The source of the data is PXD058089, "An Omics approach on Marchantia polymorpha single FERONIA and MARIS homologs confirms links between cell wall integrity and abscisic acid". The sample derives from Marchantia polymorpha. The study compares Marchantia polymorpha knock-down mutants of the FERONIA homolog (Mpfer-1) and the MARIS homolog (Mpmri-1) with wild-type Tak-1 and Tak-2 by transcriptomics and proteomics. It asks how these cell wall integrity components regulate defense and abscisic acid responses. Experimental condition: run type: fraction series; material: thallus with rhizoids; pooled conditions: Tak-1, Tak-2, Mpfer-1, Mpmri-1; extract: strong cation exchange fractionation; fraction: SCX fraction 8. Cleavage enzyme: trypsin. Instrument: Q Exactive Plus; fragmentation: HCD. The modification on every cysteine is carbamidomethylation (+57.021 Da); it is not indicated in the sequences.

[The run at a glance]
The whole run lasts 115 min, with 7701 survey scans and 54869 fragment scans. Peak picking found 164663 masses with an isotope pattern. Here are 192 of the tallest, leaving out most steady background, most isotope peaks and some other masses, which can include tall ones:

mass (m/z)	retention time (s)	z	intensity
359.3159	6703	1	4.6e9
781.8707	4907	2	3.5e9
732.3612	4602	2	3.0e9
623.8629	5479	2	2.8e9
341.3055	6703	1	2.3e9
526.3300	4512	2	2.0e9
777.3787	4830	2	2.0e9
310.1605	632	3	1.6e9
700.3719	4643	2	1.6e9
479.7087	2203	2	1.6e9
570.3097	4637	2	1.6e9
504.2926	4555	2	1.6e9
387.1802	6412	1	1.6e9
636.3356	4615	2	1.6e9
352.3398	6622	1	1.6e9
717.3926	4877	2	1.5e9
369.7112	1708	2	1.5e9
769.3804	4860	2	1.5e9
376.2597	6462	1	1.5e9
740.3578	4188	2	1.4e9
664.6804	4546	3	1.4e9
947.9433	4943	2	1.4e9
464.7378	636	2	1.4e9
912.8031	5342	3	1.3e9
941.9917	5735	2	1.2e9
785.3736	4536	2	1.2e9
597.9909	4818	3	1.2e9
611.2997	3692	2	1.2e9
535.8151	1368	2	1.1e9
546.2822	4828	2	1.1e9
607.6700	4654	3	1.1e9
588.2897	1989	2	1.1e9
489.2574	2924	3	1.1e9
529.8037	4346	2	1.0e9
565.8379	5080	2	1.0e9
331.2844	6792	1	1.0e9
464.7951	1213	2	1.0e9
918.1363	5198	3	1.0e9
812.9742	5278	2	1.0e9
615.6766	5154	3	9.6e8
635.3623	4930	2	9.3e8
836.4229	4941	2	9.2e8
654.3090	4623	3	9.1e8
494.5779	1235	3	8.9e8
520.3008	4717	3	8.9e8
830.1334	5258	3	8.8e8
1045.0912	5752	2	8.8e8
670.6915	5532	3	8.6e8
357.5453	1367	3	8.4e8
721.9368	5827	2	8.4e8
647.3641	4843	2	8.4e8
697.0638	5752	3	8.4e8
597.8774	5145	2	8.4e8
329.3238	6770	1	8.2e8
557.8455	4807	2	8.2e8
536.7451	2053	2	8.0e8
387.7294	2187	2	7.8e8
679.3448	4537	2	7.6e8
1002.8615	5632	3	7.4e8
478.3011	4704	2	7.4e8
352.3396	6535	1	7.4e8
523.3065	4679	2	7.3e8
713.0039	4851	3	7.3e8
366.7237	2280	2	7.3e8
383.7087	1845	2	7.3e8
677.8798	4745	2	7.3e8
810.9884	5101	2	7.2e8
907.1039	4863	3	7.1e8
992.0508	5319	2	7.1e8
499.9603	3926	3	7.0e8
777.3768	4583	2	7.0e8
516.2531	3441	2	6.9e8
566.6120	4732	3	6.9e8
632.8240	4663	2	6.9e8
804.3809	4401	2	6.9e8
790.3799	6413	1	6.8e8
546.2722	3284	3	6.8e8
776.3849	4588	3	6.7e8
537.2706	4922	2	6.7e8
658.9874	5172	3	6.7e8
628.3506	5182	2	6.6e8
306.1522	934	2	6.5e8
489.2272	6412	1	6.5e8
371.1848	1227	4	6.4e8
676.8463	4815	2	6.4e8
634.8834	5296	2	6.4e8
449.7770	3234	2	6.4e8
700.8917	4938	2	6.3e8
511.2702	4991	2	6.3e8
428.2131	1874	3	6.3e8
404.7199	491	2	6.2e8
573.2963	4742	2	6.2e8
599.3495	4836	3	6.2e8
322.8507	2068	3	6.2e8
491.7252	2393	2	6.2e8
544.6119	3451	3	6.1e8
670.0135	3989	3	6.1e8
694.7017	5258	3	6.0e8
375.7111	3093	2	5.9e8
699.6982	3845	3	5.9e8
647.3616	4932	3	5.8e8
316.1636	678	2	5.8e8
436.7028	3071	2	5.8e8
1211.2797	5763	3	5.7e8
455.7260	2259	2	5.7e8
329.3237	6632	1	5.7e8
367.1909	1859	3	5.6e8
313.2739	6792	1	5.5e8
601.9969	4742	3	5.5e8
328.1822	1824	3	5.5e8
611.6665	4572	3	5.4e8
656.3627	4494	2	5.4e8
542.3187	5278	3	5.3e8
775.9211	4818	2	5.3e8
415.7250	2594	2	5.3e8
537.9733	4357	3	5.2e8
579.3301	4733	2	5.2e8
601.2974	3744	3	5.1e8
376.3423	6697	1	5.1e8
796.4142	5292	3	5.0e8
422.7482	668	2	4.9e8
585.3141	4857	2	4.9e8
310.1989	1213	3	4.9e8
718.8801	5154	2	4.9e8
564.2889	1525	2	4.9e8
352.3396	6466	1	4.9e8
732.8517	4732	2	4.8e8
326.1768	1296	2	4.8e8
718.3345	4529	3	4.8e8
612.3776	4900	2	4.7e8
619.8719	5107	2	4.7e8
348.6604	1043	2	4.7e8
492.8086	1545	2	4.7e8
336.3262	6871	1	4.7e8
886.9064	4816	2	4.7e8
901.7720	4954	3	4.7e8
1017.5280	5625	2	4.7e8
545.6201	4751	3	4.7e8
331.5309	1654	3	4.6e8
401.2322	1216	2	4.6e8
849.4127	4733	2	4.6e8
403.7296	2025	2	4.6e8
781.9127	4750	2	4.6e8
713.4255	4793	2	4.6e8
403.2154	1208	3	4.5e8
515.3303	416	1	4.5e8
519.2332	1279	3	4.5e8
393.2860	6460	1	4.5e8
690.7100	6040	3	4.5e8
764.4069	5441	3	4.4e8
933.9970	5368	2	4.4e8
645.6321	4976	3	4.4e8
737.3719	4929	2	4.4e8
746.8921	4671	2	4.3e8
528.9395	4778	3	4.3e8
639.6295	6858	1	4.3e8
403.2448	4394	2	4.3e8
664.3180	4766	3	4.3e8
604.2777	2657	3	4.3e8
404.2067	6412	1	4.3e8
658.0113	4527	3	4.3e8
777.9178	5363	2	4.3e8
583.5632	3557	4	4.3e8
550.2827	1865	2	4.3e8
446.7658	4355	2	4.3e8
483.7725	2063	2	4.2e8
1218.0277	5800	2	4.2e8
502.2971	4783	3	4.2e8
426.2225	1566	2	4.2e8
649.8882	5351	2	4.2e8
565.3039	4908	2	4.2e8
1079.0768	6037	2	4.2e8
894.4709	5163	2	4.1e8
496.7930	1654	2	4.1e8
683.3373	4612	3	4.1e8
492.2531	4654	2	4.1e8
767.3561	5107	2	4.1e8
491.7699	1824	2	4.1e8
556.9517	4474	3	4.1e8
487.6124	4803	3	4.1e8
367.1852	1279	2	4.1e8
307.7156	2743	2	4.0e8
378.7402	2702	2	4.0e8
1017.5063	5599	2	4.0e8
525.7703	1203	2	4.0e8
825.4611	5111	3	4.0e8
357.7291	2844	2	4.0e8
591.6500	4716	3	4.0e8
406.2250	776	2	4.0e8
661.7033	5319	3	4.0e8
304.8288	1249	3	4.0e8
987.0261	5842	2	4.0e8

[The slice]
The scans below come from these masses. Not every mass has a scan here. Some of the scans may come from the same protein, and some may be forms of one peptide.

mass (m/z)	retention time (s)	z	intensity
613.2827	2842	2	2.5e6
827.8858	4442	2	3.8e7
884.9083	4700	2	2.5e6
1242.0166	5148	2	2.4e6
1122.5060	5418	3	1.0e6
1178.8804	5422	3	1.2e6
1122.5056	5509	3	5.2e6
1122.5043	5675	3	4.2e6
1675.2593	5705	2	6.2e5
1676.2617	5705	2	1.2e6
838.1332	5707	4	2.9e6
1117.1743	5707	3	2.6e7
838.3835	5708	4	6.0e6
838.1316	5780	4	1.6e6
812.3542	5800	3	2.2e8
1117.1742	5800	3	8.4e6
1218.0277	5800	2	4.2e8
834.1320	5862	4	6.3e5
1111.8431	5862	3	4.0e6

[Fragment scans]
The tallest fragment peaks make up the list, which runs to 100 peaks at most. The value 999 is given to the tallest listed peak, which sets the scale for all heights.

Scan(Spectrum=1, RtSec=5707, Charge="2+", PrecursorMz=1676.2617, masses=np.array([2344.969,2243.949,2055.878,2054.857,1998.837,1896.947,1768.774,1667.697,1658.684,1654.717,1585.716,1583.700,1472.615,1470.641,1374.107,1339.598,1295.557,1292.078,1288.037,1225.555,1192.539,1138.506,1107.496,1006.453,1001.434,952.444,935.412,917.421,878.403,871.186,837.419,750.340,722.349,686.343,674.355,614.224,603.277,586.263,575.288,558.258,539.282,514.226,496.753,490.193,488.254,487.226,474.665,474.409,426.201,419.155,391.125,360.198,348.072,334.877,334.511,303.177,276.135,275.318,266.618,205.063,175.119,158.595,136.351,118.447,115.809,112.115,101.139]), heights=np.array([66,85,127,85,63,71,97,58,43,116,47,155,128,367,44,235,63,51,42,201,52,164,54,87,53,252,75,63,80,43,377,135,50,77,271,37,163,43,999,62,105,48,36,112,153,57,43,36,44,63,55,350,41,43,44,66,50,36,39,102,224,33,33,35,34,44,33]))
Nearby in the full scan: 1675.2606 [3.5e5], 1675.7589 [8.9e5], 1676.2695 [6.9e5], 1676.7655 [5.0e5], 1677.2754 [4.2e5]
Likeliest peptide: GM(+15.99)VDALFQGATGMGTQNAIMNSWDYVSQGQR selected as M+2, 95%
Fragment assignments: y1+ +R (175.119); y2+ +Q (303.177); y3+ +G (360.198); y4+ +Q (488.254); y5+ +S (575.288); y6+ +V (674.355); y7+ +Y (837.419); y8+ +D (952.444); y9+ +W (1138.506); y10+ +S (1225.555); y11+ +N (1339.598); y12+ +M (1470.641); y13+ +I (1583.700); y15+ +NA (1768.774); y25++ (1374.107); b2+ +GM(+15.99) (205.063); b4+ +VD (419.155); b5+ +A (490.193); b6+ +L (603.277); b7+ +F (750.340); b8+ +Q (878.403); b9+ +G (935.412); b10+ +A (1006.453); b11+ +T (1107.496); b13+ +GM (1295.557); y5-NH3+ (558.258); y24-NH3++ (1292.078); b6-CH4SO+ (539.282); b7-CH4SO+ (686.343); b9-H2O+ (917.421); a3+ (276.135); a7+ (722.349)

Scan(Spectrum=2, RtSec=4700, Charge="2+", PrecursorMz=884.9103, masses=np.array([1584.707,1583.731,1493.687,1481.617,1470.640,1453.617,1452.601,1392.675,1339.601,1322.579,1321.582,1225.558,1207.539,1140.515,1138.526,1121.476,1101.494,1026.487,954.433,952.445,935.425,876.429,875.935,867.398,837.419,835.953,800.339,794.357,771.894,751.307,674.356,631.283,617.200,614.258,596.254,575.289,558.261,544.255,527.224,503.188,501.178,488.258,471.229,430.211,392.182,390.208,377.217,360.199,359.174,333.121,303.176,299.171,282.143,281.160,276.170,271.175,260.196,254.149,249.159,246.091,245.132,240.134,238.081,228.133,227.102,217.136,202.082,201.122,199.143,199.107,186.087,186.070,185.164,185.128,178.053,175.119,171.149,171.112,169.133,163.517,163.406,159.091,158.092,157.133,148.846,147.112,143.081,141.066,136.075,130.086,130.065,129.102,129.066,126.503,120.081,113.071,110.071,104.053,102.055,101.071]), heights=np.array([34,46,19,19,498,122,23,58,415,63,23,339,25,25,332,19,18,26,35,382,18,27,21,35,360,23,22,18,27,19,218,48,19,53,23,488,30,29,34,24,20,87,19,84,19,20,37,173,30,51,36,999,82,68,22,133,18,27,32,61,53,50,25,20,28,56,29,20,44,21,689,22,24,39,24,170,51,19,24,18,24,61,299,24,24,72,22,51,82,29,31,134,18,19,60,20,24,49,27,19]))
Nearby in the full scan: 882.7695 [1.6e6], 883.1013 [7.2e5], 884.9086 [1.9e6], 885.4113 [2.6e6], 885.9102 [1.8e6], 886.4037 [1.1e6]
Likeliest peptide: NAIMNSWDYVSQGQR, 99%
Fragment assignments: y1+ +R (175.119); y2+ +Q (303.176); y3+ +G (360.199); y4+ +Q (488.258); y5+ +S (575.289); y6+ +V (674.356); y7+ +Y (837.419); y8+ +D (952.445); y9+ +W (1138.526); y10+ +S (1225.558); y11+ +N (1339.601); y12+ +M (1470.640); y13+ +I (1583.731); b2+ +NA (186.087); b3+ +I (299.171); b4+ +M (430.211); b5+ +N (544.255); b6+ +S (631.283); y4-NH3+ (471.229); y5-NH3+ (558.261); y8-NH3+ (935.425); y10-H2O+ (1207.539); y11-H2O+ (1321.582); y11-NH3+ (1322.579); y12-NH3+ (1453.617); b3-H2O+ (281.160); b3-NH3+ (282.143); b5-NH3+ (527.224); b6-NH3+ (614.258); b7-NH3+ (800.339); a2+ (158.092); a3+ (271.175); int(AI-CO) (157.133); int(AI) (185.128); int(NS) (202.082); int(IM-CO) (217.136); int(IM) (245.132); int(MN) (246.091); int(MNS) (333.121); int(IMN) (359.174); int(NSWD) (503.188); immonium Q (101.071); immonium M (104.053); immonium Y (136.075); immonium W (159.091)

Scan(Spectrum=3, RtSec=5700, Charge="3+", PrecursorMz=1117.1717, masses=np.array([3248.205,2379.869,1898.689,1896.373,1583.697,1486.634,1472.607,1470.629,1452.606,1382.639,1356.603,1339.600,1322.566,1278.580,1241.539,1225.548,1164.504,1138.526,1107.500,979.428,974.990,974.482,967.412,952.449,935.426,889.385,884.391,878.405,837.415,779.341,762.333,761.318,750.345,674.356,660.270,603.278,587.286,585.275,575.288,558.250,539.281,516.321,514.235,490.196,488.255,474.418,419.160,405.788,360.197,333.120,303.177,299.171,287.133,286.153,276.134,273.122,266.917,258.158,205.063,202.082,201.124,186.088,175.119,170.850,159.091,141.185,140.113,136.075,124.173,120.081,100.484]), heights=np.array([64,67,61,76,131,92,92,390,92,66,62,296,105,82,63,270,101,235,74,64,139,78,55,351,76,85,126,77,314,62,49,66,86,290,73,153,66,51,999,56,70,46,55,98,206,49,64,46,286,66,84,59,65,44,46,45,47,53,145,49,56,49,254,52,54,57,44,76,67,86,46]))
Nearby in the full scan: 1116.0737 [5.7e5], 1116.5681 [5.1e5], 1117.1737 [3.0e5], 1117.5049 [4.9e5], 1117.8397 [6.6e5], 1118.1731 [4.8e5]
Compared with scan 2, the neutral mass is about 1580.69 Da heavier. The peaks in common include that scan's y5+, y6+, y7+, y8+, y9+, y10+, y11+ and y12+.
Likeliest peptide: GM(+15.99)VDALFQGATGMGTQNAIMNSWDYVSQGQR, 99%
Fragment assignments: y1+ +R (175.119); y2+ +Q (303.177); y3+ +G (360.197); y4+ +Q (488.255); y5+ +S (575.288); y6+ +V (674.356); y7+ +Y (837.415); y8+ +D (952.449); y9+ +W (1138.526); y10+ +S (1225.548); y11+ +N (1339.600); y12+ +M (1470.629); b2+ +GM(+15.99) (205.063); b4+ +VD (419.160); b5+ +A (490.196); b6+ +L (603.278); b7+ +F (750.345); b8+ +Q (878.405); b9+ +G (935.426); b11+ +AT (1107.500); y2-NH3+ (286.153); y11-NH3+ (1322.566); b6-CH4SO+ (539.281); b6-H2O+ (585.275); a3+ (276.134); int(QG) (186.088); int(NS) (202.082); int(GTQ) (287.133); int(NAI) (299.171); int(MNS) (333.120); immonium F (120.081); immonium Y (136.075); immonium W (159.091)

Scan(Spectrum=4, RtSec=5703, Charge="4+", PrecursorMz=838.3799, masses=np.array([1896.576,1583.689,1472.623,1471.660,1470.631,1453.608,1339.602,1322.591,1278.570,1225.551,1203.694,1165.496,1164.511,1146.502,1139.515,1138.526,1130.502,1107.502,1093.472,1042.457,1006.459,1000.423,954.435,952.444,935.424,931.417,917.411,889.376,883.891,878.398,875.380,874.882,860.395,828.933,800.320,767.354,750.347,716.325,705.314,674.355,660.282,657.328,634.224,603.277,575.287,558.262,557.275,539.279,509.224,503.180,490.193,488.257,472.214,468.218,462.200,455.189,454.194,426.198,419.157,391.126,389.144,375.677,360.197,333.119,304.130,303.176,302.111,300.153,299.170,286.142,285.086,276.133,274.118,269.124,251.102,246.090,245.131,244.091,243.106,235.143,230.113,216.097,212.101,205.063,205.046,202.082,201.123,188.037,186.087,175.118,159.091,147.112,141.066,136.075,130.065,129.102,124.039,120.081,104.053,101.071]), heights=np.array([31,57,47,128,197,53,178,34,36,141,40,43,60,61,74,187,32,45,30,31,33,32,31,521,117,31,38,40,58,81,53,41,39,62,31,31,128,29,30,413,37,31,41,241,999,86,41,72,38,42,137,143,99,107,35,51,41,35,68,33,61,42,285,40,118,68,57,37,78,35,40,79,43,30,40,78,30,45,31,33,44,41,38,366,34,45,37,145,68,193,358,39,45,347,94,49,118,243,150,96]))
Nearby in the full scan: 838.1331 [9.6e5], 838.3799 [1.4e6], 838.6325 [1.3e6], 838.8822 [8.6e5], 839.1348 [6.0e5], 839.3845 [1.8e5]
Likeliest peptide: GM(+15.99)VDALFQGATGMGTQNAIMNSWDYVSQGQR selected as M+1, 95%
Fragment assignments: y1+ +R (175.118); y2+ +Q (303.176); y3+ +G (360.197); y4+ +Q (488.257); y5+ +S (575.287); y6+ +V (674.355); y8+ +DY (952.444); y9+ +W (1138.526); y10+ +S (1225.551); y11+ +N (1339.602); y12+ +M (1470.631); b2+ +GM(+15.99) (205.063); b3+ +V (304.130); b4+ +D (419.157); b5+ +A (490.193); b6+ +L (603.277); b7+ +F (750.347); b8+ +Q (878.398); b9+ +G (935.424); b10+ +A (1006.459); b11+ +T (1107.502); y5-H2O+ (557.275); y5-NH3+ (558.262); y6-NH3+ (657.328); y12-NH3+ (1453.608); b2-CH4SO+ (141.066); b5-CH4SO+ (426.198); b6-CH4SO+ (539.279); b8-H2O+ (860.395); b9-H2O+ (917.411); a3+ (276.133); a5+ (462.200); int(QG) (186.087); int(NS) (202.082); int(TQ-H2O) (212.101); int(SQ) (216.097); int(TQ) (230.113); int(QN) (243.106); int(IM) (245.131); int(MN) (246.090); int(SW) (274.118); int(NAI) (299.170); int(DAL) (300.153); int(WD) (302.111); int(MNS) (333.119); int(SWD) (389.144); immonium Q (101.071); immonium M (104.053); immonium F (120.081); immonium Y (136.075); immonium W (159.091)

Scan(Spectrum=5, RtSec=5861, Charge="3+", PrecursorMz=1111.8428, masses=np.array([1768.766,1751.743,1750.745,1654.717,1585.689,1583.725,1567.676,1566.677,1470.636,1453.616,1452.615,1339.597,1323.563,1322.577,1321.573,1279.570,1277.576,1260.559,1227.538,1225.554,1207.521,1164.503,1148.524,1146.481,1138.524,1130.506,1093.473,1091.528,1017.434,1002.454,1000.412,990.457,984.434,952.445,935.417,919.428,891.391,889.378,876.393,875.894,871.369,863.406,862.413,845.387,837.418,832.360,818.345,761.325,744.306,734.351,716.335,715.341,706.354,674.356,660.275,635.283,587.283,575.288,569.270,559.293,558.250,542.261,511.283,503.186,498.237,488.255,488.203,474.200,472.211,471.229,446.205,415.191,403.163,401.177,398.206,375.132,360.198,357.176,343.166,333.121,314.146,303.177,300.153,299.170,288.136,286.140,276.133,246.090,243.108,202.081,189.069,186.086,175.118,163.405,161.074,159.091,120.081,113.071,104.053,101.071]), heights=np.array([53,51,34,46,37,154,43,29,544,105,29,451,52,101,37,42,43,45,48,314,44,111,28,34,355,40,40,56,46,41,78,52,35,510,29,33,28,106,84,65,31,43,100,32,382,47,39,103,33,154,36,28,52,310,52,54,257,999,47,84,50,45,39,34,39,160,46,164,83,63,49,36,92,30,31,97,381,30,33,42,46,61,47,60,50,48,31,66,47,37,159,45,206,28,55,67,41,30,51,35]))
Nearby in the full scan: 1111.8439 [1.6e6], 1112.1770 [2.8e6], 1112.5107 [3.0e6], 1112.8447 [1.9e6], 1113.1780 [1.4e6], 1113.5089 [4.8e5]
Compared with scan 3, this peptide measures about 15.99 Da lighter. The peaks in common include scan 3's y5+, y6+, y7+, y8+, y9+, y10+, y11+ and y12+. Moved by the same mass: that scan's b4+ to 403.163, b5+ to 474.200, b6+ to 587.283, b7+ to 734.351, b8+ to 862.413.
Likeliest peptide: GMVDALFQGATGMGTQNAIMNSWDYVSQGQR, 99%
Fragment assignments: y1+ +R (175.118); y2+ +Q (303.177); y3+ +G (360.198); y4+ +Q (488.255); y5+ +S (575.288); y6+ +V (674.356); y7+ +Y (837.418); y8+ +D (952.445); y9+ +W (1138.524); y10+ +S (1225.554); y11+ +N (1339.597); y12+ +M (1470.636); y13+ +I (1583.725); b2+ +GM (189.069); b3+ +V (288.136); b4+ +D (403.163); b5+ +A (474.200); b6+ +L (587.283); b7+ +F (734.351); b8+ +Q (862.413); b9+ +G (919.428); b13+ (1279.570); y4-NH3+ (471.229); y8-NH3+ (935.417); y11-NH3+ (1322.577); y12-H2O+ (1452.615); y12-NH3+ (1453.616); y15-H2O++ (875.894); y15-NH3++ (876.393); y23-H2O++ (1227.538); b6-H2O+ (569.270); b7-H2O+ (716.335); b8-NH3+ (845.387); a2+ (161.074); a5+ (446.205); a6+ (559.293); a7+ (706.354); int(QG) (186.086); int(NS) (202.081); int(QN) (243.108); int(MN) (246.090); int(FQ) (276.133); int(VDA) (286.140); int(NAI) (299.170); int(DAL) (300.153); int(QNA) (314.146); int(MNS) (333.121); int(GTQN) (401.177); int(TQNA) (415.191); int(NSWD) (503.186); immonium Q (101.071); immonium M (104.053); immonium F (120.081); immonium W (159.091)

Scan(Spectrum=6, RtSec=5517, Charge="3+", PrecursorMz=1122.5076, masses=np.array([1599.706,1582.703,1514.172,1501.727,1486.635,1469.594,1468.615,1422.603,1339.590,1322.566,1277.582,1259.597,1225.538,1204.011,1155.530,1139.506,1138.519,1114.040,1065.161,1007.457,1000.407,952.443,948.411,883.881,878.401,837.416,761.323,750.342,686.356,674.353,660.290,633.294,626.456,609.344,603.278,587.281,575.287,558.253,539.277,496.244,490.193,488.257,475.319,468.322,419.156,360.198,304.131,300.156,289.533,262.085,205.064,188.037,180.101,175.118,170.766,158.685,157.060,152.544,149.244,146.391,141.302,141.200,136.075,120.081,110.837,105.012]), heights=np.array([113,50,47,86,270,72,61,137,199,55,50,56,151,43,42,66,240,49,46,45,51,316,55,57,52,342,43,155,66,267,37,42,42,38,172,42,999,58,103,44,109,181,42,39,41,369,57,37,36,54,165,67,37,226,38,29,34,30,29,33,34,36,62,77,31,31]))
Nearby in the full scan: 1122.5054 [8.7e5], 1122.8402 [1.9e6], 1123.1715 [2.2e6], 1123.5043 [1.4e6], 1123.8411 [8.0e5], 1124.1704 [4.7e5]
Relative to scan 3, the neutral mass is about 16.01 Da heavier. Recurring here: scan 3's y4+, y5+, y6+, y7+, y8+, y9+, y10+ and y11+. Moved by the same mass: scan 3's y12+ to 1486.635.
Likeliest peptide: GM(+15.99)VDALFQGATGMGTQNAIM(+15.99)NSWDYVSQGQR, 99%
Fragment assignments: y1+ +R (175.118); y3+ +GQ (360.198); y4+ +Q (488.257); y5+ +S (575.287); y6+ +V (674.353); y7+ +Y (837.416); y8+ +D (952.443); y9+ +W (1138.519); y10+ +S (1225.538); y11+ +N (1339.590); y12+ +M(+15.99) (1486.635); y13+ +I (1599.706); y17++ (1007.457); b2+ +GM(+15.99) (205.064); b3+ +V (304.131); b4+ +D (419.156); b5+ +A (490.193); b6+ +L (603.278); b7+ +F (750.342); b8+ +Q (878.401); y5-NH3+ (558.253); y11-NH3+ (1322.566); y12-H2O+ (1468.615); y12-NH3+ (1469.594); y13-NH3+ (1582.703); y15-H2O++ (883.881); y16-NH3++ (948.411); b6-CH4SO+ (539.277); int(M(+15.99)N) (262.085); int(DAL) (300.156); immonium F (120.081); immonium Y (136.075)

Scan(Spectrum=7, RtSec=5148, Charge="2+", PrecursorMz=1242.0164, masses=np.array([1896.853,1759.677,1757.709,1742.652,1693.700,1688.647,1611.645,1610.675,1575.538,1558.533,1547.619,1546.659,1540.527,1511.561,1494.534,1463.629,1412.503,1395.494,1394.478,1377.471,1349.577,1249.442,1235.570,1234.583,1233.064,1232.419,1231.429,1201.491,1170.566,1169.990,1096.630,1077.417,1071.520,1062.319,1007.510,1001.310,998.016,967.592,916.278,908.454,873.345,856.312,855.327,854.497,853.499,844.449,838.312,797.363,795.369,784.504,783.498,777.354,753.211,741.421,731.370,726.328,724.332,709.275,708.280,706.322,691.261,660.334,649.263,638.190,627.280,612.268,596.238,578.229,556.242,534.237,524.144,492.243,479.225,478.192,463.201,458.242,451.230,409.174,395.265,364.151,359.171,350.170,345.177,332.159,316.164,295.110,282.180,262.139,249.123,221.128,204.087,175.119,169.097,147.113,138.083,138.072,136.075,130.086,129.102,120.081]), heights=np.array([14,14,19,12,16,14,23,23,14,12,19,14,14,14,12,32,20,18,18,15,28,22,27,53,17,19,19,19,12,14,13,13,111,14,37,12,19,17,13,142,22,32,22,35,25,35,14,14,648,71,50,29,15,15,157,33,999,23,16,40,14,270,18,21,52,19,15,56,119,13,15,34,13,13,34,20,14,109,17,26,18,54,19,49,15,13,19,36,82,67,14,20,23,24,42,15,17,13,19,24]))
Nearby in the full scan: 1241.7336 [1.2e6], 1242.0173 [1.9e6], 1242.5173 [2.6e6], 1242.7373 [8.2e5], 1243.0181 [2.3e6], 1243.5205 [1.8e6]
Likeliest peptide: TFTFDNMM(+31.99)NDYYIAPAFM(+15.99)DK, 55%; TFTFDNM(+31.99)MNDYYIAPAFM(+15.99)DK, 35%
These differ only in where the modification sits.
Fragment assignments (first sequence): y1+ +K (147.113); y2+ +D (262.139); y3+ +M(+15.99) (409.174); y4+ +F (556.242); y5+ +A (627.280); y6+ +P (724.332); y7+ +A (795.369); y8+ +I (908.454); y9+ +Y (1071.520); y10+ +Y (1234.583); y14+ (1757.709); b2+ +TF (249.123); b3+ +T (350.170); b5+ +FD (612.268); b10+ (1249.442); b11+ +Y (1412.503); b13+ +YI (1688.647); b14+ +A (1759.677); y1-H2O+ (129.102); y1-NH3+ (130.086); y3-CH4SO+ (345.177); y4-CH4SO+ (492.243); y6-CH4SO+ (660.334); y6-H2O+ (706.322); y7-CH4SO+ (731.370); y7-H2O+ (777.354); y8-CH4SO+ (844.449); b3-H2O+ (332.159); b4-H2O+ (479.225); b6-NH3+ (709.275); b10-H2O+ (1231.429); b10-NH3+ (1232.419); b11-NH3+ (1395.494); b12-NH3+ (1558.533); b14-NH3+ (1742.652); a2+ (221.128); int(AP) (169.097); int(IAP) (282.180); int(FM(+15.99)) (295.110); int(PAF) (316.164); int(TFD) (364.151); int(PAFM(+15.99)) (463.201); int(TFDN) (478.192); int(DNMM(+31.99)) (524.144); int(PAFM(+15.99)D) (578.229); immonium F (120.081); immonium Y (136.075)

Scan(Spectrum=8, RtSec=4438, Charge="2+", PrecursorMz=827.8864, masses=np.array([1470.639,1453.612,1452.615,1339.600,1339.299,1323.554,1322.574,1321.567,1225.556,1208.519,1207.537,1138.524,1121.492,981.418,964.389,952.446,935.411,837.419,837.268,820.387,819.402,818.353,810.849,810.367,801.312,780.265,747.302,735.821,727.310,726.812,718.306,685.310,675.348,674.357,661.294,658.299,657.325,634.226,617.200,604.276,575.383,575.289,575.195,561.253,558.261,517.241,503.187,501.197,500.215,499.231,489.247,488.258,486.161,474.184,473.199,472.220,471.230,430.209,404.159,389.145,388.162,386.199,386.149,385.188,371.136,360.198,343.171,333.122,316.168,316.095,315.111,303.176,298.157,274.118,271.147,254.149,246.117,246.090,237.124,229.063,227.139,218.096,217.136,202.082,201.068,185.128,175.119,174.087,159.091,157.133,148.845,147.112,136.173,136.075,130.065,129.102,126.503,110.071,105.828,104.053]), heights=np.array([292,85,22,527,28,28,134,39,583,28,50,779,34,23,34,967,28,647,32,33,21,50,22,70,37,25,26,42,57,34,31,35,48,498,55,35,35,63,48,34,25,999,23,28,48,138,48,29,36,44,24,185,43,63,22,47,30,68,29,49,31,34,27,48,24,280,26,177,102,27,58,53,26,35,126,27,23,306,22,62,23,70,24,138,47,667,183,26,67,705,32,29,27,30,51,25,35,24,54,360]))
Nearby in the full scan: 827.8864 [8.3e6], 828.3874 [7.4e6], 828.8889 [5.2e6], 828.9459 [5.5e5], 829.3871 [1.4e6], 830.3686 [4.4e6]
Compared with scan 2, the neutral mass is about 114.05 Da lighter. Recurring here: scan 2's y5+, y6+, y7+, y8+, y9+, y10+, y11+ and y12+. Moved by the same mass: that scan's b3+ to 185.128 (b2+ here), b4+ to 316.168 (b3+ here), b5+ to 430.209 (b4+ here), b6+ to 517.241 (b5+ here).
Likeliest peptide: AIMNSWDYVSQGQR, 99%
Fragment assignments: y1+ +R (175.119); y2+ +Q (303.176); y3+ +G (360.198); y4+ +Q (488.258); y5+ +S (575.289); y6+ +V (674.357); y7+ +Y (837.419); y8+ +D (952.446); y9+ +W (1138.524); y10+ +S (1225.556); y11+ +N (1339.600); y12+ +M (1470.639); y12++ (735.821); b2+ +AI (185.128); b3+ +M (316.168); b4+ +N (430.209); b5+ +S (517.241); b7+ +WD (818.353); b8+ +Y (981.418); y3-NH3+ (343.171); y4-NH3+ (471.230); y5-NH3+ (558.261); y6-NH3+ (657.325); y7-H2O+ (819.402); y7-NH3+ (820.387); y9-NH3+ (1121.492); y9-NH3++ (561.253); y10-H2O+ (1207.537); y10-H2O++ (604.276); y11-NH3+ (1322.574); y11-H2O++ (661.294); y12-NH3+ (1453.612); y12-H2O++ (726.812); y12-NH3++ (727.310); b3-H2O+ (298.157); b5-H2O+ (499.231); b5-NH3+ (500.215); b6-H2O+ (685.310); b8-NH3+ (964.389); a2+ (157.133); a5+ (489.247); int(NS-CO) (174.087); int(NS) (202.082); int(MN-CO) (218.096); int(MN) (246.090); int(SW) (274.118); int(MNS-H2O) (315.111); int(MNS) (333.122); int(SWD-H2O) (371.136); int(NSW) (388.162); int(SWD) (389.145); int(NSWD) (503.187); immonium M (104.053); immonium Y (136.075); immonium W (159.091)

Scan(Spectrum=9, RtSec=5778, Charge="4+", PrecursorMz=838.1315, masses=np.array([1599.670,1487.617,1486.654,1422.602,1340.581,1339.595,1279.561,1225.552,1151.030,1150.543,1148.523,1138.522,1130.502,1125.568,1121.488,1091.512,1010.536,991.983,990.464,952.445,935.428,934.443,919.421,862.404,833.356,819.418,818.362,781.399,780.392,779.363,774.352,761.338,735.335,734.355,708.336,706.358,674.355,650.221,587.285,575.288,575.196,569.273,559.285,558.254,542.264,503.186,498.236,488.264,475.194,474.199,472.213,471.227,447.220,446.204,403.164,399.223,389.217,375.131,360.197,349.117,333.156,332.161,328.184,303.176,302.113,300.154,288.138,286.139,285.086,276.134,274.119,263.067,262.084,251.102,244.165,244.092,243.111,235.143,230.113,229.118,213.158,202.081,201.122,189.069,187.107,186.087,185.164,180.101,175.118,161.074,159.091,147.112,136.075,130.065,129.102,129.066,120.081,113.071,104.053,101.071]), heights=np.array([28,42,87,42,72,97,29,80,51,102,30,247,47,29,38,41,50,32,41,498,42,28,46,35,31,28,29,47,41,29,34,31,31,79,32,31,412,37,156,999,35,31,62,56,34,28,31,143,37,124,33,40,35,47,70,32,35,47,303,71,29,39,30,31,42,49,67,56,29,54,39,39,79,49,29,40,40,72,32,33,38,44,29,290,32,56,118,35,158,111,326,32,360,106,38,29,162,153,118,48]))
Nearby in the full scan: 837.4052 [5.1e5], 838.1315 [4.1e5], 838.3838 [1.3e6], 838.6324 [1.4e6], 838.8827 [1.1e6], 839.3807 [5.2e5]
The same neutral mass as scan 3, in a different charge state. A modification may sit on another residue here, which would move the fragments between the two sites. Shared peaks include that scan's y2+, y3+, y5+, y6+, y8+, y9+, y10+ and y11+.
Likeliest peptide: GMVDALFQGATGMGTQNAIM(+15.99)NSWDYVSQGQR, 80%; GMVDALFQGATGM(+15.99)GTQNAIMNSWDYVSQGQR, 20%
These differ only in where the modification sits.
Fragment assignments (first sequence): y1+ +R (175.118); y2+ +Q (303.176); y3+ +G (360.197); y5+ +SQ (575.288); y6+ +V (674.355); y8+ +DY (952.445); y9+ +W (1138.522); y10+ +S (1225.552); y11+ +N (1339.595); b2+ +GM (189.069); b3+ +V (288.138); b4+ +D (403.164); b5+ +A (474.199); b6+ +L (587.285); b7+ +F (734.355); b8+ +Q (862.404); b9+ +G (919.421); b10+ +A (990.464); b11+ +T (1091.512); b12+ +G (1148.523); b13+ +M (1279.561); y4-NH3+ (471.227); y5-NH3+ (558.254); y8-H2O+ (934.443); y8-NH3+ (935.428); y9-NH3+ (1121.488); b6-H2O+ (569.273); a2+ (161.074); a5+ (446.204); a6+ (559.285); a7+ (706.358); int(GA) (129.066); int(QG) (186.087); int(VS) (187.107); int(NS) (202.081); int(TQ) (230.113); int(M(+15.99)N) (262.084); int(SW) (274.119); int(FQ) (276.134); int(VDA) (286.139); int(DAL) (300.154); int(WD) (302.113); int(AIM(+15.99)) (332.161); int(FQG) (333.156); int(M(+15.99)NS) (349.117); int(LFQ) (389.217); int(VDAL) (399.223); int(DALF) (447.220); int(NSWD) (503.186); immonium Q (101.071); immonium M (104.053); immonium F (120.081); immonium Y (136.075); immonium W (159.091)

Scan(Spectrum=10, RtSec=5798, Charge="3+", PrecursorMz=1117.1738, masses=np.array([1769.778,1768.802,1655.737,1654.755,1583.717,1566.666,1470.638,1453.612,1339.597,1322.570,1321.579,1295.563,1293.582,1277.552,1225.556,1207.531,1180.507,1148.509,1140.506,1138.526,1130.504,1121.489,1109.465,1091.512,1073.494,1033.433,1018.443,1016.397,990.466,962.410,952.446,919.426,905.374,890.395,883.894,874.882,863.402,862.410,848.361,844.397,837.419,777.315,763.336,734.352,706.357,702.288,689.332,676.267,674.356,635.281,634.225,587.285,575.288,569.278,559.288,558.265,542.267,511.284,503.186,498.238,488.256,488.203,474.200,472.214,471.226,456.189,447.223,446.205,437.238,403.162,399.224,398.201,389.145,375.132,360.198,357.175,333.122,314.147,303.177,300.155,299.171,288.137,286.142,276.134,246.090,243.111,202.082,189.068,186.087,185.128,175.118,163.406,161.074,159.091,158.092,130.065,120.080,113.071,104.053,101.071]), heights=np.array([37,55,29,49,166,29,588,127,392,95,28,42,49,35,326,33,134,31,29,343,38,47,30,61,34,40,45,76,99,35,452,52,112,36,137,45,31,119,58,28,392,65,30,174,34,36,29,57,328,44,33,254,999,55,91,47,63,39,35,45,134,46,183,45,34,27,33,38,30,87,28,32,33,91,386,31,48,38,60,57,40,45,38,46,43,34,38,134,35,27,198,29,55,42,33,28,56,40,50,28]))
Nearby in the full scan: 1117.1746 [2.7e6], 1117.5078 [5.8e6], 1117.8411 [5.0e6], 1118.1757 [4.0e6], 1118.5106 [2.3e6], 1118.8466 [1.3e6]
The same precursor as scan 3, but 2 min later. A modification may sit on another residue here, which would move the fragments between the two sites. The peaks in common include that scan's y5+, y6+, y7+, y8+, y9+, y10+, y11+ and y12+.
Likeliest peptide: GMVDALFQGATGM(+15.99)GTQNAIMNSWDYVSQGQR, 99%
Fragment assignments: y1+ +R (175.118); y2+ +Q (303.177); y3+ +G (360.198); y4+ +Q (488.256); y5+ +S (575.288); y6+ +V (674.356); y7+ +Y (837.419); y8+ +D (952.446); y9+ +W (1138.526); y10+ +S (1225.556); y11+ +N (1339.597); y12+ +M (1470.638); y13+ +I (1583.717); y14+ +A (1654.755); y15+ +N (1768.802); b2+ +GM (189.068); b3+ +V (288.137); b4+ +D (403.162); b5+ +A (474.200); b6+ +L (587.285); b7+ +F (734.352); b8+ +Q (862.410); b9+ +G (919.426); b10+ +A (990.466); b11+ +T (1091.512); b13+ +GM(+15.99) (1295.563); y1-NH3+ (158.092); y4-NH3+ (471.226); y5-NH3+ (558.265); y9-NH3+ (1121.489); y11-H2O+ (1321.579); y11-NH3+ (1322.570); y12-NH3+ (1453.612); b5-H2O+ (456.189); b6-H2O+ (569.278); b8-H2O+ (844.397); b13-H2O+ (1277.552); a2+ (161.074); a5+ (446.205); a6+ (559.288); a7+ (706.357); int(AL) (185.128); int(QG) (186.087); int(NS) (202.082); int(MN) (246.090); int(FQ) (276.134); int(NAI) (299.171); int(DAL) (300.155); int(QNA) (314.147); int(MNS) (333.122); int(SWD) (389.145); int(VDAL) (399.224); int(DALF) (447.223); int(NSWD) (503.186); immonium Q (101.071); immonium M (104.053); immonium F (120.080); immonium W (159.091)

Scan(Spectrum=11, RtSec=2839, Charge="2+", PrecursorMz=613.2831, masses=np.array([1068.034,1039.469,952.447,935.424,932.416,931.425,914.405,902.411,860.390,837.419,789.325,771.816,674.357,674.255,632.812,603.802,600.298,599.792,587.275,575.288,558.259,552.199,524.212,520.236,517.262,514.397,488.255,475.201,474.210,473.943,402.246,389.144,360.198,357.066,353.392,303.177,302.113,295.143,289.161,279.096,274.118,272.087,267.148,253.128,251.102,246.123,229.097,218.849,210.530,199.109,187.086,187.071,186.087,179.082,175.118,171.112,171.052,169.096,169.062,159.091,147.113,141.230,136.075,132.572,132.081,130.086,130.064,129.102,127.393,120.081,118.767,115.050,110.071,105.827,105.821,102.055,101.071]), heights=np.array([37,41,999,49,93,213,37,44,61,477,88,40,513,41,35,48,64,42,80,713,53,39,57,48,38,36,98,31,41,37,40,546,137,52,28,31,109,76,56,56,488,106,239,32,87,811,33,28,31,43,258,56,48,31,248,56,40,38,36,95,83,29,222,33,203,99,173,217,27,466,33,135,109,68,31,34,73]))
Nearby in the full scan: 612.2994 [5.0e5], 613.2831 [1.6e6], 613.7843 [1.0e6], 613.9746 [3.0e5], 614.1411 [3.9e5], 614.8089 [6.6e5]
Relative to scan 8, this peptide measures about 429.21 Da lighter. Recurring here: that scan's y1+, y2+, y3+, y4+, y5+, y6+, y7+ and y8+. Shifted by that mass: that scan's b7+ to 389.144 (b3+ here).
Likeliest peptide: SWDYVSQGQR, 99%
Fragment assignments: y1+ +R (175.118); y2+ +Q (303.177); y3+ +G (360.198); y4+ +Q (488.255); y5+ +S (575.288); y6+ +V (674.357); y7+ +Y (837.419); y8+ +D (952.447); b2+ +SW (274.118); b3+ +D (389.144); y5-NH3+ (558.259); y8-NH3+ (935.424); a2+ (246.123); int(QG) (186.087); int(DY-CO) (251.102); int(DY) (279.096); int(WD) (302.113); immonium Q (101.071); immonium Y (136.075); immonium W (159.091)

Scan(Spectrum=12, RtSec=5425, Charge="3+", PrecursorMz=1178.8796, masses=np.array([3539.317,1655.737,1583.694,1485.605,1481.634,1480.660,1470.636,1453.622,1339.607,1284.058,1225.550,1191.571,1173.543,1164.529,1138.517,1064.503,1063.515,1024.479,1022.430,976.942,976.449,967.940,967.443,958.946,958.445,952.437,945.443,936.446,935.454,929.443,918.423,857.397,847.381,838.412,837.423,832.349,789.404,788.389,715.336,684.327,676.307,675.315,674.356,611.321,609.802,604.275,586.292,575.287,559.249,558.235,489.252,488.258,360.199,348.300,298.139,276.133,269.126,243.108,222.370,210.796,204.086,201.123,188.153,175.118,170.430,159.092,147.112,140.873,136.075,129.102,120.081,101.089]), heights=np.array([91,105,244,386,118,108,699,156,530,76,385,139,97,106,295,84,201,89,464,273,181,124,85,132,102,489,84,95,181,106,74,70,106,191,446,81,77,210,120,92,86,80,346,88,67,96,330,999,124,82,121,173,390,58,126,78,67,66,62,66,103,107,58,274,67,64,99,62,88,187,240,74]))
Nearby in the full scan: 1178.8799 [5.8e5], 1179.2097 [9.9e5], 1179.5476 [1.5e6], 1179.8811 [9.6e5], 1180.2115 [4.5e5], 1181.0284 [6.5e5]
Relative to scan 6, this peptide measures about 169.12 Da heavier. Recurring here: that scan's y4+, y5+, y6+, y7+, y8+, y9+, y10+ and y11+.
Likeliest peptide: GKGM(+15.99)VDALFQGATGMGTQNAIMNSWDYVSQGQR, 99%
Fragment assignments: y1+ +R (175.118); y3+ +GQ (360.199); y4+ +Q (488.258); y5+ +S (575.287); y6+ +V (674.356); y7+ +Y (837.423); y8+ +D (952.437); y9+ +W (1138.517); y10+ +S (1225.550); y11+ +N (1339.607); y12+ +M (1470.636); b5+ (489.252); b6+ +D (604.275); b7+ +A (675.315); b8+ +L (788.389); b9+ +F (935.454); b10+ +Q (1063.515); b12+ +GA (1191.571); b20++ (976.449); b28++ (1480.660); y12-NH3+ (1453.622); b9-NH3+ (918.423); b20-H2O++ (967.443); b20-NH3++ (967.940); b21-NH3++ (1024.479); int(QN) (243.108); int(FQ) (276.133); immonium F (120.081); immonium Y (136.075); immonium W (159.092); b20++ 13C (976.942)

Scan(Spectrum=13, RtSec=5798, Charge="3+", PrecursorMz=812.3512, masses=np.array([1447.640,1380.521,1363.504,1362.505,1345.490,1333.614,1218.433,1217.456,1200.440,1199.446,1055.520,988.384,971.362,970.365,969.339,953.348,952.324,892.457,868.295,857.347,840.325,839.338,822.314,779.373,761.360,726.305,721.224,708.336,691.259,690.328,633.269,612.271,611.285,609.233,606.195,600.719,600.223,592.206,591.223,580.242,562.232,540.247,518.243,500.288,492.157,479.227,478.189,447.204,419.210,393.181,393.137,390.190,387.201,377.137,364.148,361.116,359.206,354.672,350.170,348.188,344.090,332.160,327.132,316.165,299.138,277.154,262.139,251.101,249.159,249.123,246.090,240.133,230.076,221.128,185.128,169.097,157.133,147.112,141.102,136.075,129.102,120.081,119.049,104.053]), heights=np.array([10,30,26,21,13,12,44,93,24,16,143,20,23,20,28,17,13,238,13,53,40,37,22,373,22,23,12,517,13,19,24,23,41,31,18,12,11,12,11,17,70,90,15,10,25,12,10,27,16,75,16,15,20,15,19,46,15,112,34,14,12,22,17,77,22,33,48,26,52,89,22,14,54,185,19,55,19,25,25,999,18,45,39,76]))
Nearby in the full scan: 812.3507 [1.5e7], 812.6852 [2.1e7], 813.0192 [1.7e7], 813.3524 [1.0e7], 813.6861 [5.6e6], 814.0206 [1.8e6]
Likeliest peptide: TFTFDNMMNDYYIAPAFMDK, 99%
Fragment assignments: y1+ +K (147.112); y2+ +D (262.139); y3+ +M (393.181); y4+ +F (540.247); y5+ +A (611.285); y6+ +P (708.336); y6++ (354.672); y7+ +A (779.373); y7++ (390.190); y8+ +I (892.457); y9+ +Y (1055.520); y11+ +DY (1333.614); y12+ +N (1447.640); b2+ +TF (249.123); b3+ +T (350.170); b5+ +FD (612.271); b6+ +N (726.305); b7+ +M (857.347); b8+ +M (988.384); b10+ +ND (1217.456); b11+ +Y (1380.521); y1-H2O+ (129.102); y6-H2O+ (690.328); y7-H2O+ (761.360); b3-H2O+ (332.160); b4-H2O+ (479.227); b7-H2O+ (839.338); b7-NH3+ (840.325); b8-NH3+ (971.362); b10-H2O+ (1199.446); b10-NH3+ (1200.440); b11-H2O+ (1362.505); b11-NH3+ (1363.504); a2+ (221.128); int(AP-CO) (141.102); int(IA-CO) (157.133); int(AP) (169.097); int(IA) (185.128); int(DN) (230.076); int(APA) (240.133); int(NM) (246.090); int(YI-CO) (249.159); int(YI) (277.154); int(YY-CO) (299.138); int(PAF) (316.165); int(YY) (327.132); int(YIA) (348.188); int(DNM) (361.116); int(TFD) (364.148); int(APAF) (387.201); int(NDY) (393.137); int(PAFM) (447.204); int(TFDN) (478.189); int(DNMM) (492.157); int(PAFMD) (562.232); immonium M (104.053); immonium F (120.081); immonium Y (136.075)

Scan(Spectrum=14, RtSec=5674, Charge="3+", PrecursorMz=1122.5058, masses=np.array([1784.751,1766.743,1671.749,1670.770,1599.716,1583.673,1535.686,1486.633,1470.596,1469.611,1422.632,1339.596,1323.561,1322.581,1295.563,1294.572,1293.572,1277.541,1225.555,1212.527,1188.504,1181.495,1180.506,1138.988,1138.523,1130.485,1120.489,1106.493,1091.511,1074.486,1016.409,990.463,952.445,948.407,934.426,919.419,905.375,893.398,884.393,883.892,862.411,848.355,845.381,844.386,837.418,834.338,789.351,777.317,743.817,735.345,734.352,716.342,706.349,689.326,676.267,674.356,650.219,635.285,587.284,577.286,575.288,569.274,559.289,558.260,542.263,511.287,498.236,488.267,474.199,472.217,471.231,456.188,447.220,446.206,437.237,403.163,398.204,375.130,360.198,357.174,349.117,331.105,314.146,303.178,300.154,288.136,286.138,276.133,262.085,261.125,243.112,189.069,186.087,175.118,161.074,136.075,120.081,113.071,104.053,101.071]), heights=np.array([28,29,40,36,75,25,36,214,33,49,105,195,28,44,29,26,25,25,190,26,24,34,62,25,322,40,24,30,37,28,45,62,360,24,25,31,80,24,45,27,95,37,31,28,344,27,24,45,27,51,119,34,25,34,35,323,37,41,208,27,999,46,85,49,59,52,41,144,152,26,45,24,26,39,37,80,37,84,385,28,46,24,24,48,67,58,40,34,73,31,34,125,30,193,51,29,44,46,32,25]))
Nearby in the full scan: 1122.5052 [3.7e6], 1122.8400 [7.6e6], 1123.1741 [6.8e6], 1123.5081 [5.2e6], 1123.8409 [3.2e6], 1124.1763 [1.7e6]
Same precursor as scan 6, but 3 min later. A modification may sit on another residue here, which would move the fragments between the two sites. The peaks in common include scan 6's y6+, y7+, y8+, y9+, y10+, y11+, y12+ and y13+.
Likeliest peptide: GMVDALFQGATGM(+15.99)GTQNAIM(+15.99)NSWDYVSQGQR, 99%
Fragment assignments: y1+ +R (175.118); y2+ +Q (303.178); y3+ +G (360.198); y5+ +SQ (575.288); y6+ +V (674.356); y7+ +Y (837.418); y8+ +D (952.445); y9+ +W (1138.523); y10+ +S (1225.555); y11+ +N (1339.596); y12+ +M(+15.99) (1486.633); y12++ (743.817); y13+ +I (1599.716); b2+ +GM (189.069); b3+ +V (288.136); b4+ +D (403.163); b5+ +A (474.199); b6+ +L (587.284); b7+ +F (734.352); b8+ +Q (862.411); b10+ +GA (990.463); b11+ +T (1091.511); b13+ +GM(+15.99) (1295.563); y4-NH3+ (471.231); y5-NH3+ (558.260); y8-H2O+ (934.426); y11-NH3+ (1322.581); y12-CH4SO+ (1422.632); y12-NH3+ (1469.611); y15-H2O++ (883.892); y15-NH3++ (884.393); b5-H2O+ (456.188); b6-H2O+ (569.274); b7-H2O+ (716.342); b8-NH3+ (845.381); b11-NH3+ (1074.486); a2+ (161.074); a5+ (446.206); a6+ (559.289); int(QG) (186.087); int(IM(+15.99)) (261.125); int(M(+15.99)N) (262.085); int(FQ) (276.133); int(VDA) (286.138); int(DAL) (300.154); int(QNA) (314.146); int(M(+15.99)NS-H2O) (331.105); int(M(+15.99)NS) (349.117); int(DALF) (447.220); immonium Q (101.071); immonium M (104.053); immonium F (120.081); immonium Y (136.075)

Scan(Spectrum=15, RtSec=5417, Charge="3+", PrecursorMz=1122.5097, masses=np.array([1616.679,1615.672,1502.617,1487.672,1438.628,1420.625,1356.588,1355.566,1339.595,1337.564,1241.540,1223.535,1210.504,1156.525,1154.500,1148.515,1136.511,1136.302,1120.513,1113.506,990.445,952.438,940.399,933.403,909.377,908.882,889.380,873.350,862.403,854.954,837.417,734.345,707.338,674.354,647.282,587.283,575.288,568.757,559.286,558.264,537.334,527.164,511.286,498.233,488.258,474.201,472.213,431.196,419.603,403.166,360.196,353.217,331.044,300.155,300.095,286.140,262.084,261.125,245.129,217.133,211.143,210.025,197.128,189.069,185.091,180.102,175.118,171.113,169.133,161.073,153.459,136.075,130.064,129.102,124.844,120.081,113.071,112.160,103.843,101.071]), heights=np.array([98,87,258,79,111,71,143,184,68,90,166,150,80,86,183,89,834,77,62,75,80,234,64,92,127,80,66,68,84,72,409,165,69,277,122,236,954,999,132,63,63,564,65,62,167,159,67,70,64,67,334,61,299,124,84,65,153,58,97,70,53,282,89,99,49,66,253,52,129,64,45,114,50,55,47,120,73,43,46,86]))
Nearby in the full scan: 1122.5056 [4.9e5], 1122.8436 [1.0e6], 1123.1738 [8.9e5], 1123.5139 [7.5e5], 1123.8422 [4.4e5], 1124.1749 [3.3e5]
Same precursor as scan 6, but 2 min earlier. A modification may sit on another residue here, which would move the fragments between the two sites. Shared peaks include that scan's y1+, y3+, y4+, y5+, y6+, y7+, y8+ and y11+.
Likeliest peptide: GMVDALFQGATGM(+15.99)GTQNAIM(+15.99)NSWDYVSQGQR, 50%; GMVDALFQGATGMGTQNAIM(+15.99)NSW(+15.99)DYVSQGQR, 35%
These differ only in where the modification sits.
Fragment assignments (first sequence): y1+ +R (175.118); y3+ +GQ (360.196); y4+ +Q (488.258); y5+ +S (575.288); y6+ +V (674.354); y7+ +Y (837.417); y8+ +D (952.438); y11+ +NSW (1339.595); b2+ +GM (189.069); b4+ +VD (403.166); b5+ +A (474.201); b6+ +L (587.283); b7+ +F (734.345); b8+ +Q (862.403); b12+ (1148.515); y5-NH3+ (558.264); y9-H2O+ (1120.513); a2+ (161.073); a6+ (559.286); int(GM(+15.99)G) (262.084); int(VDA) (286.140); int(DAL) (300.155); immonium Q (101.071); immonium F (120.081); immonium Y (136.075)

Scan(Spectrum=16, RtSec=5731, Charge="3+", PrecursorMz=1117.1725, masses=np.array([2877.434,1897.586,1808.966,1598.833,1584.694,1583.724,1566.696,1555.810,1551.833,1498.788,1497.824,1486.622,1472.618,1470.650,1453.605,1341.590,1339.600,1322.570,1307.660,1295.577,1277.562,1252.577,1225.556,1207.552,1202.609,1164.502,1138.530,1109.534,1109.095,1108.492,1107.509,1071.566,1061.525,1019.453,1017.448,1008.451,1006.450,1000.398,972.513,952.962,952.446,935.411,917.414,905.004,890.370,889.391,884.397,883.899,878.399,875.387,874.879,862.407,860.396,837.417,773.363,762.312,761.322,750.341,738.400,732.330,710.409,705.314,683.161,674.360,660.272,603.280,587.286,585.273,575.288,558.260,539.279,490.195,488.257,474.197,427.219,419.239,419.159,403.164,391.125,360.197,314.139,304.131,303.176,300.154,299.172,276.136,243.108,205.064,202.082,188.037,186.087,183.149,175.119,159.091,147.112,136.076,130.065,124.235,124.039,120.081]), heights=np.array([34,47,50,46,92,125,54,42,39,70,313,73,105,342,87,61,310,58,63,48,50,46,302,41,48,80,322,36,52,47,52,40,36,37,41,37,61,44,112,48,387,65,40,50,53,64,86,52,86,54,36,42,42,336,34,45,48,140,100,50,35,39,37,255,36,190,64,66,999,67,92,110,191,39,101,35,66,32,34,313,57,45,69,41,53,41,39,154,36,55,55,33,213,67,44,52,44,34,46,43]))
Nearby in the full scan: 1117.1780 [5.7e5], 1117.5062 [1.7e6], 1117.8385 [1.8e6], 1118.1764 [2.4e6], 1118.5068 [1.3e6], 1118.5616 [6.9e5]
The same precursor as scan 3. Recurring here: scan 3's y5+, y6+, y7+, y8+, y9+, y10+, y11+ and y12+.
Likeliest peptide: GM(+15.99)VDALFQGATGMGTQNAIMNSWDYVSQGQR, 99%
Fragment assignments: y1+ +R (175.119); y2+ +Q (303.176); y3+ +G (360.197); y4+ +Q (488.257); y5+ +S (575.288); y6+ +V (674.360); y7+ +Y (837.417); y8+ +D (952.446); y9+ +W (1138.530); y10+ +S (1225.556); y11+ +N (1339.600); y12+ +M (1470.650); y13+ +I (1583.724); b2+ +GM(+15.99) (205.064); b3+ +V (304.131); b4+ +D (419.159); b5+ +A (490.195); b6+ +L (603.280); b7+ +F (750.341); b8+ +Q (878.399); b11+ +GAT (1107.509); b13+ +GM (1295.577); y5-NH3+ (558.260); y10-H2O+ (1207.552); y11-NH3+ (1322.570); y12-NH3+ (1453.605); y13-NH3+ (1566.696); y18-NH3++ (1019.453); b6-CH4SO+ (539.279); b6-H2O+ (585.273); b7-H2O+ (732.330); b8-H2O+ (860.396); b9-H2O+ (917.414); b13-H2O+ (1277.562); a3+ (276.136); int(QG) (186.087); int(NS) (202.082); int(QN) (243.108); int(NAI) (299.172); int(DAL) (300.154); immonium F (120.081); immonium Y (136.076); immonium W (159.091)
Probable co-eluting peptide: LPTDPLTPVVMVGPGTGLAPFR (2+, m/z 1118.12): y3+ (419.239); b4+ (427.219); b7+ (738.400); y15+ (1497.824)

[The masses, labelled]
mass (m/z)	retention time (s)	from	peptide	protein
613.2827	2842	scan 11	SWDYVSQGQR	Ribulose bisphosphate carboxylase/oxygenase activase, chloroplastic (A0A176WIP6)
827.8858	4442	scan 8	AIMNSWDYVSQGQR	Ribulose bisphosphate carboxylase/oxygenase activase, chloroplastic (A0A176WIP6)
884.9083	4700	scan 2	NAIMNSWDYVSQGQR	Ribulose bisphosphate carboxylase/oxygenase activase, chloroplastic (A0A176WIP6)
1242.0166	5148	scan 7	TFTFDNMM(+31.99)NDYYIAPAFM(+15.99)DK (site uncertain)	Ribulose bisphosphate carboxylase/oxygenase activase, chloroplastic (A0A176WIP6)
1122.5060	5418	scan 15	GMVDALFQGATGM(+15.99)GTQNAIM(+15.99)NSWDYVSQGQR (site uncertain)	Ribulose bisphosphate carboxylase/oxygenase activase, chloroplastic (A0A176WIP6)
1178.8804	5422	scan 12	GKGM(+15.99)VDALFQGATGMGTQNAIMNSWDYVSQGQR	Ribulose bisphosphate carboxylase/oxygenase activase, chloroplastic (A0A176WIP6)
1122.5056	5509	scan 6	GM(+15.99)VDALFQGATGMGTQNAIM(+15.99)NSWDYVSQGQR	Ribulose bisphosphate carboxylase/oxygenase activase, chloroplastic (A0A176WIP6)
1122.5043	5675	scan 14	GMVDALFQGATGM(+15.99)GTQNAIM(+15.99)NSWDYVSQGQR	Ribulose bisphosphate carboxylase/oxygenase activase, chloroplastic (A0A176WIP6)
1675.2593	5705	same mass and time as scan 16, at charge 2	GM(+15.99)VDALFQGATGMGTQNAIMNSWDYVSQGQR	Ribulose bisphosphate carboxylase/oxygenase activase, chloroplastic (A0A176WIP6)
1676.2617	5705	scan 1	GM(+15.99)VDALFQGATGMGTQNAIMNSWDYVSQGQR selected as M+2	Ribulose bisphosphate carboxylase/oxygenase activase, chloroplastic (A0A176WIP6)
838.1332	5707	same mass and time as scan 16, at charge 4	GM(+15.99)VDALFQGATGMGTQNAIMNSWDYVSQGQR	Ribulose bisphosphate carboxylase/oxygenase activase, chloroplastic (A0A176WIP6)
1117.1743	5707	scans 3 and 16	GM(+15.99)VDALFQGATGMGTQNAIMNSWDYVSQGQR	Ribulose bisphosphate carboxylase/oxygenase activase, chloroplastic (A0A176WIP6)
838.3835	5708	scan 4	GM(+15.99)VDALFQGATGMGTQNAIMNSWDYVSQGQR selected as M+1	Ribulose bisphosphate carboxylase/oxygenase activase, chloroplastic (A0A176WIP6)
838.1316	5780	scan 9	GMVDALFQGATGMGTQNAIM(+15.99)NSWDYVSQGQR (site uncertain)	Ribulose bisphosphate carboxylase/oxygenase activase, chloroplastic (A0A176WIP6)
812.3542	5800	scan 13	TFTFDNMMNDYYIAPAFMDK	Ribulose bisphosphate carboxylase/oxygenase activase, chloroplastic (A0A176WIP6)
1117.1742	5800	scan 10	GMVDALFQGATGM(+15.99)GTQNAIMNSWDYVSQGQR	Ribulose bisphosphate carboxylase/oxygenase activase, chloroplastic (A0A176WIP6)
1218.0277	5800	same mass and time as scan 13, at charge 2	TFTFDNMMNDYYIAPAFMDK	Ribulose bisphosphate carboxylase/oxygenase activase, chloroplastic (A0A176WIP6)
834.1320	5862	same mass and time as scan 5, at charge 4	GMVDALFQGATGMGTQNAIMNSWDYVSQGQR	Ribulose bisphosphate carboxylase/oxygenase activase, chloroplastic (A0A176WIP6)
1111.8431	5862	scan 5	GMVDALFQGATGMGTQNAIMNSWDYVSQGQR	Ribulose bisphosphate carboxylase/oxygenase activase, chloroplastic (A0A176WIP6)

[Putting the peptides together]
- Scans 1, 2, 3, 4, 5, 6, 7, 8, 9, 10, 11, 12, 13, 14, 15 and 16: 6 peptides of Ribulose bisphosphate carboxylase/oxygenase activase, chloroplastic (AXG93_3242s1460, A0A176WIP6). These scans cover residues 88-140 of its 479 residues.